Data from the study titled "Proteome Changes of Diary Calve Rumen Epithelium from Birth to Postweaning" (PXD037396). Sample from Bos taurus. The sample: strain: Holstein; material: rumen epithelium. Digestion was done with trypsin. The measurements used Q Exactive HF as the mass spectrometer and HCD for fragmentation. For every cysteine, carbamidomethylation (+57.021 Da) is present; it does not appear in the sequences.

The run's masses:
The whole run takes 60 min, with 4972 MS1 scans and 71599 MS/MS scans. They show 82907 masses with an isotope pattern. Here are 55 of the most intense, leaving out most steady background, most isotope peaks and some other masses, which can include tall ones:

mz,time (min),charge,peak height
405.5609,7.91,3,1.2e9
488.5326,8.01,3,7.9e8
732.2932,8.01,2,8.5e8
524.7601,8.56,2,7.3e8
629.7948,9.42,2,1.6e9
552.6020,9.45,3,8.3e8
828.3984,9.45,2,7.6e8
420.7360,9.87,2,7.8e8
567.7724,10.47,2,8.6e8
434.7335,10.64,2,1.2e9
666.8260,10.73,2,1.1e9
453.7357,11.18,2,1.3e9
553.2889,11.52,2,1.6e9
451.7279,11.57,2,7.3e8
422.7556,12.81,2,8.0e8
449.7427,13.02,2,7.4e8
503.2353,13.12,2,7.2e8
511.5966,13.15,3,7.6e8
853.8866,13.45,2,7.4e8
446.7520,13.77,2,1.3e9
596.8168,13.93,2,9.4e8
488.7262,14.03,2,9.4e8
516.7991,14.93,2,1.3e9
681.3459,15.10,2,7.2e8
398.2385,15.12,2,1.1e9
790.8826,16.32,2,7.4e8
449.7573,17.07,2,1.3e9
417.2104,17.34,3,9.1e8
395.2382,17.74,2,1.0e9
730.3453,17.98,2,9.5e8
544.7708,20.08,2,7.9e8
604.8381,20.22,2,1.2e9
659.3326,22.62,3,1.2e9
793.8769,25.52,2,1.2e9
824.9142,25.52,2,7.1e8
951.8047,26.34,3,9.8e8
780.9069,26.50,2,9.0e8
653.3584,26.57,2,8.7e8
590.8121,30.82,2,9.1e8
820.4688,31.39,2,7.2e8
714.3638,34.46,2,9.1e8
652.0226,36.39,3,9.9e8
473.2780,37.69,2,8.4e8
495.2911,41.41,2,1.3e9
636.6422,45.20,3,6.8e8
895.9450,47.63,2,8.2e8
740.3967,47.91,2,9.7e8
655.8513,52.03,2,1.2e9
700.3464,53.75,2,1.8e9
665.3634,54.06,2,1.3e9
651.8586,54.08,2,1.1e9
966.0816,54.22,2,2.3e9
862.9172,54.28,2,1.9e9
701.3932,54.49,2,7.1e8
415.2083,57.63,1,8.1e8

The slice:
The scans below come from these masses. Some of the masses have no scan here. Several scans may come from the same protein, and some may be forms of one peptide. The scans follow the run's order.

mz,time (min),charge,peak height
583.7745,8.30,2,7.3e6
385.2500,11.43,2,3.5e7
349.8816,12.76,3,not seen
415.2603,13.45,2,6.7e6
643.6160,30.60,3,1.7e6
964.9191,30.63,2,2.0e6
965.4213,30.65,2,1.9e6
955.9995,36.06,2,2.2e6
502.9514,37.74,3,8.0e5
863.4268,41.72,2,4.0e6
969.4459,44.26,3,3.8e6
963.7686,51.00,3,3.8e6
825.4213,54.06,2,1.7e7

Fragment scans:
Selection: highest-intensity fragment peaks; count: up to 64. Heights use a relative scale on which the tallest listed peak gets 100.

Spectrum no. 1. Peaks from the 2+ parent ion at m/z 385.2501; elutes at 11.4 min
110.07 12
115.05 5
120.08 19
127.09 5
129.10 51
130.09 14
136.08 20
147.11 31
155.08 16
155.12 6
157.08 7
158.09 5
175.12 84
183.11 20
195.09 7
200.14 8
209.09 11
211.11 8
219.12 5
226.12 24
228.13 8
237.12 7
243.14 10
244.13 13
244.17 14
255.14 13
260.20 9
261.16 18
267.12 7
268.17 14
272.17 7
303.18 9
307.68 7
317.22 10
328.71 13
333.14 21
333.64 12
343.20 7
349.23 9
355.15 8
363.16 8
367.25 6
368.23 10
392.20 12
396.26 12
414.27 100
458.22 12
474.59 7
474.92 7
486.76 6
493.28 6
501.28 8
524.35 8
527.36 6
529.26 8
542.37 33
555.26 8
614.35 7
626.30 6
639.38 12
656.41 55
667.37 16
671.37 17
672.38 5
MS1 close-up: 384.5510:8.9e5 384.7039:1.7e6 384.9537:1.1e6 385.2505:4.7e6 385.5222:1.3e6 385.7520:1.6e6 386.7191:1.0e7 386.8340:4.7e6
Fragment assignments: no ion series assigned
Peptide candidates: unidentified

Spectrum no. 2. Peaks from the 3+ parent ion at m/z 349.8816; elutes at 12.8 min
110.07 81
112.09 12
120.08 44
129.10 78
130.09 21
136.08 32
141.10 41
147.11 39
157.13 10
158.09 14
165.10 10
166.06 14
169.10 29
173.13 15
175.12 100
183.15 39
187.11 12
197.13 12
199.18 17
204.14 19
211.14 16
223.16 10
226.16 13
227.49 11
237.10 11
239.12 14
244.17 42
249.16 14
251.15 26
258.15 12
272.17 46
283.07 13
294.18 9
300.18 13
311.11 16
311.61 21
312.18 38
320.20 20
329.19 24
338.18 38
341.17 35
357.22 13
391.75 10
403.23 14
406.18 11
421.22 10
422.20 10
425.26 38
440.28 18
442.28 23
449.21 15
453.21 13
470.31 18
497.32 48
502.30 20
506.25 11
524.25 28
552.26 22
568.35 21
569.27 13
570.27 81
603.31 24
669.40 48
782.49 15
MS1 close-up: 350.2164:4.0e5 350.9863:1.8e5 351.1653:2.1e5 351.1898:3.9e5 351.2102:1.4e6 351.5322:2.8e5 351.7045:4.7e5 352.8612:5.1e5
Fragment assignments:
y1+ +R 175.12
y2+ +P 272.17
y4+ +PK 497.32
y4++ 249.16
y5+ +A 568.35
y6+ +T 669.40
y7+ +L 782.49
y7++ 391.75
y8++ +P 440.28
b2+ +PA 169.10
y1-NH3+ 158.09
a2+ 141.10
Imm-R-NH3 112.09
Peptide candidates: {"PAPLTAPKPR": "99%"}
Protein: Specifically androgen-regulated gene protein (SARG, A5D7K1)

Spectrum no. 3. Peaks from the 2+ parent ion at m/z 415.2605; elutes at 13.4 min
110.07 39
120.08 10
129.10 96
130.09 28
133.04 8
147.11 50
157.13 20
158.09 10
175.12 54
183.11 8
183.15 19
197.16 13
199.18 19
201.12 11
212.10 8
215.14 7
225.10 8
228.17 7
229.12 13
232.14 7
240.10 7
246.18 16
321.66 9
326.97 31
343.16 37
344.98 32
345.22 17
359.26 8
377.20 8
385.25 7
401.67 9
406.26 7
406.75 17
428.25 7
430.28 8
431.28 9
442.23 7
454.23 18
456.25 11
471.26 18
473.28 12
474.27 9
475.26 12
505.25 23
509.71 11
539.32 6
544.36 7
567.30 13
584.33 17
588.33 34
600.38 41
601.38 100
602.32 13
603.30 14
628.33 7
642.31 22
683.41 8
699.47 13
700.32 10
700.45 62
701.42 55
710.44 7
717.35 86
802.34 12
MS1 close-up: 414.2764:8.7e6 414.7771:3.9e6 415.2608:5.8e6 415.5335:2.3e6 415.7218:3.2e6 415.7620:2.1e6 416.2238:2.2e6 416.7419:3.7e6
Fragment assignments:
y1+ +K 147.11
y2+ +V 246.18
y3+ +L 359.26
y5+ +ND 588.33
y6+ +L 701.42
b4+ 471.26
b5+ +L 584.33
b6+ +V 683.41
y1-H2O+ 129.10
y1-NH3+ 130.09
b4-NH3+ 454.23
b5-NH3+ 567.30
parent-H2O++ 406.26
parent-NH3++ 406.75
internal-LND 343.16
internal-NDLV 442.23
internal-LNDL 456.25
Peptide candidates: {"KLNDLVK": "90%", "KLNDIVK": "5%"}
Protein: EH-domain containing 2 (EHD2, Q2KJ47)
Likely interfering peptide: LLDTCHQAMR (3+), giving y1+ 175.12, y3+ 377.20, y4+ 505.25, y5+ 642.31, y6+ 802.34

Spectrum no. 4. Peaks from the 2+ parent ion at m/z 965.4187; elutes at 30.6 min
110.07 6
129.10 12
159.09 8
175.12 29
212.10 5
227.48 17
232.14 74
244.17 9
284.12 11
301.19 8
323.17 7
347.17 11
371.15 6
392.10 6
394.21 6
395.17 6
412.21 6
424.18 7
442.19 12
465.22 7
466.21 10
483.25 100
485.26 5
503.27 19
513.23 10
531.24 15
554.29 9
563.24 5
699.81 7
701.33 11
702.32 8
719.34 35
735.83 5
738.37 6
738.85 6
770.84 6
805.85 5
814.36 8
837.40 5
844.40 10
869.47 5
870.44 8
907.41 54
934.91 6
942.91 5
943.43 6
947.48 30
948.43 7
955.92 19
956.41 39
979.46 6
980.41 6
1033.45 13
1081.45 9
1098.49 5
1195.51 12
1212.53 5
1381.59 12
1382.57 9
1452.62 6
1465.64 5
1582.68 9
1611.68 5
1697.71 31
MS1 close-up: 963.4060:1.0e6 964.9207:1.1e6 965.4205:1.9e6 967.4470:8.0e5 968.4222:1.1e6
Fragment assignments:
y1+ +R 175.12
y2+ +G 232.14
y3+ +D 347.17
y4+ +R 503.27
y6+ +TD 719.34
y9+ +TYD 1098.49
y10+ +N 1212.53
y11++ +W 699.81
y13++ +AA 770.84
y14++ +S 814.36
y16++ +SV 907.41
b6+ 531.24
b14+ 1582.68
b15+ +D 1697.71
y4-H2O+ 485.26
y6-H2O+ 701.33
y6-NH3+ 702.32
y8-NH3+ 980.41
y9-NH3+ 1081.45
y10-NH3+ 1195.51
y11-NH3+ 1381.59
y12-NH3+ 1452.62
y14-NH3++ 805.85
b3-H2O+ 284.12
b4-H2O+ 371.15
b5-H2O+ 442.19
b6-H2O+ 513.23
parent-H2O++ 955.92
parent-NH3++ 956.41
Imm-W 159.09
Peptide candidates: {"DSVSAAWNTYDTDRDGR with an M+1 precursor": "99%"}
Protein: Reticulocalbin-3 (RCN3, Q2KJ39)

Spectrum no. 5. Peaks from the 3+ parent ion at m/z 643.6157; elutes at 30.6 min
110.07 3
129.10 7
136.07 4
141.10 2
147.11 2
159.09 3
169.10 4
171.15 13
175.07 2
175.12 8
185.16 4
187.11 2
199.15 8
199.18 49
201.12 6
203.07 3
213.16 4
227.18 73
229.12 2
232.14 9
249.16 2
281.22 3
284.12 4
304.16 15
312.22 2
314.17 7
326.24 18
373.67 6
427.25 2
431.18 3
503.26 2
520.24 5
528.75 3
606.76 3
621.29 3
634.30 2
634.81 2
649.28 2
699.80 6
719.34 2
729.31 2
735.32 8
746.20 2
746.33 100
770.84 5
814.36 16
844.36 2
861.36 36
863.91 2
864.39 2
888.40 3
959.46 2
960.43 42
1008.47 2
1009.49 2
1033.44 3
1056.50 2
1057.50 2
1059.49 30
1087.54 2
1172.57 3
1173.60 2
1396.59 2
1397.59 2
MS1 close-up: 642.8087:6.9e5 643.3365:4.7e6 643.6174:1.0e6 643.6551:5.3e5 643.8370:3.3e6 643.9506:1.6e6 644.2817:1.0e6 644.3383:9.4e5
Fragment assignments:
y1+ +R 175.12
y2+ +G 232.14
y4+ +RD 503.26
y6+ +TD 719.34
y10++ 606.76
y11++ +W 699.80
y12++ +A 735.32
y13++ +A 770.84
y14++ +S 814.36
b2+ +DS 203.07
b3-H2O+ 284.12
a2+ 175.07
Imm-Y 136.07
Imm-W 159.09
Peptide candidates: {"DSVSAAWNTYDTDRDGR": "90%"}
Protein: Reticulocalbin-3 (RCN3, Q2KJ39)

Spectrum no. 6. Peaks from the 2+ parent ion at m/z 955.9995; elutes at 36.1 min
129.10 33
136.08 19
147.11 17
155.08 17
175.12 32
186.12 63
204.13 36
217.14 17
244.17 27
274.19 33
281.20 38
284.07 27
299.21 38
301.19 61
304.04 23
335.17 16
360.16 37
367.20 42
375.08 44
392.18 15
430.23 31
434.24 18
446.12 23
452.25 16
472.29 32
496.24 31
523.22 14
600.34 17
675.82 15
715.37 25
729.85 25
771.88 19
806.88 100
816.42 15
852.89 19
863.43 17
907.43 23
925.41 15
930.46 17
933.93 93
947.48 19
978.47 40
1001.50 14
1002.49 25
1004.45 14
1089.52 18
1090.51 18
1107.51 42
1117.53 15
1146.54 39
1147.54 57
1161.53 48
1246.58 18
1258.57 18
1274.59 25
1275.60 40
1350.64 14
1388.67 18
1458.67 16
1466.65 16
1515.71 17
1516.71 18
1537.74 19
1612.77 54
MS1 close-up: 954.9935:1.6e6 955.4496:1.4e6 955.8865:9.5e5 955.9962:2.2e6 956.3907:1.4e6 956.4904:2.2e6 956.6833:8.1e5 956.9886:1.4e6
Fragment assignments:
y1+ +K 147.11
y2+ +G 204.13
y3+ +Y 367.20
y4+ +E 496.24
y8+ 930.46
y9+ +A 1001.50
y10+ +C 1161.53
y13+ +PTV 1458.67
y13++ 729.85
y14+ +G 1515.71
y15+ +P 1612.77
y15++ 806.88
y16++ +L 863.43
b2+ +GK 186.12
b3+ +L 299.21
y1-H2O+ 129.10
b3-H2O+ 281.20
parent-NH3++ 947.48
internal-PGPTV 452.25
Imm-Y 136.08
y14+ isotope 1516.71
Peptide candidates: {"GKLPGPTVCASYALEYGK": "90%"}
Protein: Adenine phosphoribosyltransferase (APRT, Q56JW4)
Likely interfering peptide: MLDYLQGSGETPQTDVR (2+), giving y1+ 175.12, y2+ 274.19, b3+ 360.16, b4+ 523.22, y6+ 715.37, y7+ 816.42, y9+ 1002.49, y10+ 1089.52, y11+ 1146.54, y12+ 1274.59

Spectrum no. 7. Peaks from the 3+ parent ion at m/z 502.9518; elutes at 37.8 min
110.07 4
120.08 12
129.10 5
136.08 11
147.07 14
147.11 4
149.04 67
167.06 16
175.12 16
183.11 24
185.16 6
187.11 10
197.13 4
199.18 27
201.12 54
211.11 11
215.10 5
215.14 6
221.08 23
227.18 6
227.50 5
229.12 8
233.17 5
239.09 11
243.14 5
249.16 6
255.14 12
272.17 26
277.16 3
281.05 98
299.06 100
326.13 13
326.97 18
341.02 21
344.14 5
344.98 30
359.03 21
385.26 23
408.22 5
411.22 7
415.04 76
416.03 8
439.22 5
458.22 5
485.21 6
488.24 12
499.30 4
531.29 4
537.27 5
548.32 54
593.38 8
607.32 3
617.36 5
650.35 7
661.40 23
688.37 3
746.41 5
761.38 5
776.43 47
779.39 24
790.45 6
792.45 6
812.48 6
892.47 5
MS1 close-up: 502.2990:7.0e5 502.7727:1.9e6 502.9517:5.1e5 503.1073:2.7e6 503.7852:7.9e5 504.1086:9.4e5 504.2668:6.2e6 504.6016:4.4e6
Fragment assignments:
y1+ +R 175.12
y4+ +PNL 499.30
y7+ +GQK 812.48
b2+ +IY 277.16
a2+ 249.16
Imm-F 120.08
Imm-Y 136.08
Peptide candidates: {"IYGLTFGQKPNLR": "90%"}
Protein: Podocan (PODN, E1BHH6)

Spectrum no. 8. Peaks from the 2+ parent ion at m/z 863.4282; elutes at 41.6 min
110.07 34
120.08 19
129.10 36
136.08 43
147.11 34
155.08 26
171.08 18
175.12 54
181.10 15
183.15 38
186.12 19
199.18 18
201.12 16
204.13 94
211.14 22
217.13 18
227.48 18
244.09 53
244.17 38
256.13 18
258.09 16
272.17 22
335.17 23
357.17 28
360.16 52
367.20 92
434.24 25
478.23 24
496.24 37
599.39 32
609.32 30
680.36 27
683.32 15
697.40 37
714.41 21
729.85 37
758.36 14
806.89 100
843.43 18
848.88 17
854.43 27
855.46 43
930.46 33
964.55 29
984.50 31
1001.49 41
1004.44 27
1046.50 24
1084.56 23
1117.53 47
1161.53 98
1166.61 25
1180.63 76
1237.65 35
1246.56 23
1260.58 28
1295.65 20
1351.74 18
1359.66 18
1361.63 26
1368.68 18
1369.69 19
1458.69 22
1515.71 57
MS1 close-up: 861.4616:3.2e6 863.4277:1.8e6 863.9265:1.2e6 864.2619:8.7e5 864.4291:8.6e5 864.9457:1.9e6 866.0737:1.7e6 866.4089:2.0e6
Against scan 6, this peptide measures about 185.14 Da lighter. The peaks in common include that scan's y4+, y8+, y9+, y10+, y13+, y13++, y14+ and y15++.
Fragment assignments:
y1+ +K 147.11
y2+ +G 204.13
y3+ +Y 367.20
y4+ +E 496.24
y5+ +L 609.32
y6+ +A 680.36
y7+ +Y 843.43
y8+ +S 930.46
y9+ +A 1001.49
y10+ +C 1161.53
y11+ +V 1260.58
y12+ +T 1361.63
y13+ +P 1458.69
y13++ 729.85
y14+ +G 1515.71
y14++ 758.36
y15++ +P 806.89
b2+ +LP 211.14
b10+ 1046.50
b11+ +A 1117.53
b13+ +LE 1359.66
y1-H2O+ 129.10
y2-H2O+ 186.12
y4-H2O+ 478.23
a2+ 183.15
parent-H2O++ 854.43
internal-PG 155.08
internal-TV 201.12
internal-GPT 256.13
Imm-Y 136.08
Peptide candidates: {"LPGPTVCASYALEYGK": "99%"}
Protein: Adenine phosphoribosyltransferase (APRT, Q56JW4)

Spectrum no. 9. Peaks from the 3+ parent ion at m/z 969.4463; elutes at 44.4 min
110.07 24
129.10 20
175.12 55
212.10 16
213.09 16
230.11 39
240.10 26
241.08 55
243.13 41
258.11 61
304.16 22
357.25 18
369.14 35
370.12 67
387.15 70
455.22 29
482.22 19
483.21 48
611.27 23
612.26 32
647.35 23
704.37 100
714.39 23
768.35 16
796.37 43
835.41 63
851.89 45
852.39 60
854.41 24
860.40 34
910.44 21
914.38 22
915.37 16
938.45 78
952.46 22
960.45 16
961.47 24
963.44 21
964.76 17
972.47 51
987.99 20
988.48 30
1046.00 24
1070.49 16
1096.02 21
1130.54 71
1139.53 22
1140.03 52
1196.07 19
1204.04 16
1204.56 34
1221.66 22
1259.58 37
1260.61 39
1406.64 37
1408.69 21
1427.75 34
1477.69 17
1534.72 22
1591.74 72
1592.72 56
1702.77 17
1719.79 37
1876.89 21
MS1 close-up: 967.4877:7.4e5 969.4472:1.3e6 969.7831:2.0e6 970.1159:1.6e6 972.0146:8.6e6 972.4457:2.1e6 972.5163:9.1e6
Fragment assignments:
y1+ +R 175.12
y2+ +E 304.16
y5+ +PFV 647.35
y6+ +G 704.37
y7+ +M 835.41
y8+ +H 972.47
y10+ +GT 1130.54
y11+ +E 1259.58
y12+ +F 1406.64
y13+ +A 1477.69
y14+ +G 1534.72
y15+ +G 1591.74
y15++ 796.37
y16+ +Q 1719.79
y16++ 860.40
y18++ +GV 938.45
y19++ +V 987.99
y21++ +TD 1096.02
y22++ +S 1139.53
y23++ +E 1204.04
y24++ +L 1260.61
b2+ +QE 258.11
b3+ +E 387.15
y16-NH3+ 1702.77
y16-NH3++ 851.89
b2-H2O+ 240.10
b2-NH3+ 241.08
b3-H2O+ 369.14
b3-NH3+ 370.12
b4-H2O+ 482.22
b4-NH3+ 483.21
b5-H2O+ 611.27
b5-NH3+ 612.26
b8-H2O+ 914.38
b8-NH3+ 915.37
a2+ 230.11
parent-H2O+++ 963.44
internal-EL 243.13
Imm-H 110.07
y16-NH3++ isotope 852.39
y19++ isotope 988.48
y22++ isotope 1140.03
Peptide candidates: {"QEELESTDVGVQGGAFEGTHMGPFVER": "99%"}
Protein: EH-domain containing 2 (EHD2, Q2KJ47)

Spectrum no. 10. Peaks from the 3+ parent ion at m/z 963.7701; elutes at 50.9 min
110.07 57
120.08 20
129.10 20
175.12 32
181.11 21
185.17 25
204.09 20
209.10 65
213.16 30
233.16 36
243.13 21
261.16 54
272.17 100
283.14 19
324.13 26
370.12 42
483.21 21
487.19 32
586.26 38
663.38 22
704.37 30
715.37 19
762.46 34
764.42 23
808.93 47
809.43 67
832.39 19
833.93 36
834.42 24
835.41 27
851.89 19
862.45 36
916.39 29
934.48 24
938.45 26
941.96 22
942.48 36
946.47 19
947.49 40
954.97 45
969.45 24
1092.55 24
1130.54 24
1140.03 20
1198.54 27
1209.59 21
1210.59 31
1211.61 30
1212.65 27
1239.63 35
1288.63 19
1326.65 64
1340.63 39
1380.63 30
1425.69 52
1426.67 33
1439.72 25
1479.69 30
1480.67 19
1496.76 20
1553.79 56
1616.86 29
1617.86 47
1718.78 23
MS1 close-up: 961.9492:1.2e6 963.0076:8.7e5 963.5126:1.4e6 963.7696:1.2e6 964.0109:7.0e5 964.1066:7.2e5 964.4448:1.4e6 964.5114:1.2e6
Against scan 9, this peptide measures about 17.03 Da lighter. The peaks in common include scan 9's y1+, y6+, y7+, y10+ and y18++. Shifted by that mass: that scan's b3+ to 370.12.
Fragment assignments:
y1+ +R 175.12
y6+ 704.37
y7+ +M 835.41
y10+ +GTH 1130.54
y18++ 938.45
b3+ +(-17.03)-QEE 370.12
b4+ +L 483.21
y16-NH3++ 851.89
y26-H2O++ 1380.63
Imm-H 110.07
Imm-F 120.08
Peptide candidates: {"(-17.03)-QEELESTDVGVQGGAFEGTHMGPFVER": "90%"}
Protein: EH-domain containing 2 (EHD2, Q2KJ47)

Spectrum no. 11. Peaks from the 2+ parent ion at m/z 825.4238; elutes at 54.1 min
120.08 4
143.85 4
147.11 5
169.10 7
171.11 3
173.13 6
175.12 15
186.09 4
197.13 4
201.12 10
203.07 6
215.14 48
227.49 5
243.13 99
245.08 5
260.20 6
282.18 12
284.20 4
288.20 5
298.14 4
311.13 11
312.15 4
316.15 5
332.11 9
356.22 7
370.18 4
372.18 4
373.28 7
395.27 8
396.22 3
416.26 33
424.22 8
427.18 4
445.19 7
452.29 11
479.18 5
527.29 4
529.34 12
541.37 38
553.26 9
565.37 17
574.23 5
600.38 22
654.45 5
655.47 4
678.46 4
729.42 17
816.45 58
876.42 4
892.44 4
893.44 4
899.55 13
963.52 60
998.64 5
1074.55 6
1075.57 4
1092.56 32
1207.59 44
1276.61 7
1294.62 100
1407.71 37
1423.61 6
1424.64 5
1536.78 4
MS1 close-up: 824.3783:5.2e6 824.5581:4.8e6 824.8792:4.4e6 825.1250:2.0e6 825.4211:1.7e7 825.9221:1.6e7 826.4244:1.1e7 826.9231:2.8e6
Fragment assignments:
y1+ +R 175.12
y2+ +L 288.20
y4+ +GA 416.26
y5+ +I 529.34
y6+ +A 600.38
y7+ +E 729.42
y8+ +S 816.45
y9+ +F 963.52
y10+ +E 1092.56
y11+ +D 1207.59
y12+ +S 1294.62
y13+ +I 1407.71
b2+ +LE 243.13
b3+ +I 356.22
y10-H2O+ 1074.55
y12-H2O+ 1276.61
a2+ 215.14
internal-IG 171.11
internal-IS-CO 173.13
internal-IS 201.12
internal-SD 203.07
internal-DE 245.08
internal-ISD 316.15
internal-SDE 332.11
internal-EISD 445.19
internal-SDEF 479.18
Imm-F 120.08
Peptide candidates: {"LEISDEFSEAIGALR": "99%"}
Protein: EH-domain containing 2 (EHD2, Q2KJ47)

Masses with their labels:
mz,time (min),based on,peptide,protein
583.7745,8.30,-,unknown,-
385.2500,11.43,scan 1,unknown,-
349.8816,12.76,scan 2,PAPLTAPKPR,SARG
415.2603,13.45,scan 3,KLNDLVK,EHD2
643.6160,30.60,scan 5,DSVSAAWNTYDTDRDGR,RCN3
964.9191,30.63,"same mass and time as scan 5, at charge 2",DSVSAAWNTYDTDRDGR,RCN3
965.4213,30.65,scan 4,DSVSAAWNTYDTDRDGR with an M+1 precursor,RCN3
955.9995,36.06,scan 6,GKLPGPTVCASYALEYGK,APRT
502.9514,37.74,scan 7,IYGLTFGQKPNLR,PODN
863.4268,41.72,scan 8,LPGPTVCASYALEYGK,APRT
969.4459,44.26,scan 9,QEELESTDVGVQGGAFEGTHMGPFVER,EHD2
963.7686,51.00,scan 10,(-17.03)-QEELESTDVGVQGGAFEGTHMGPFVER,EHD2
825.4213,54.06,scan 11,LEISDEFSEAIGALR,EHD2

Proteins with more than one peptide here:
- Scans 3, 9, 10 and 11: 3 peptides of EH-domain containing 2 (EHD2, Q2KJ47). These scans cover residues 194-208, 293-299 and 399-425 of its 543 residues.
- Scans 6 and 8: 2 peptides of Adenine phosphoribosyltransferase (APRT, Q56JW4). These scans cover residues 90-107 of its 180 residues.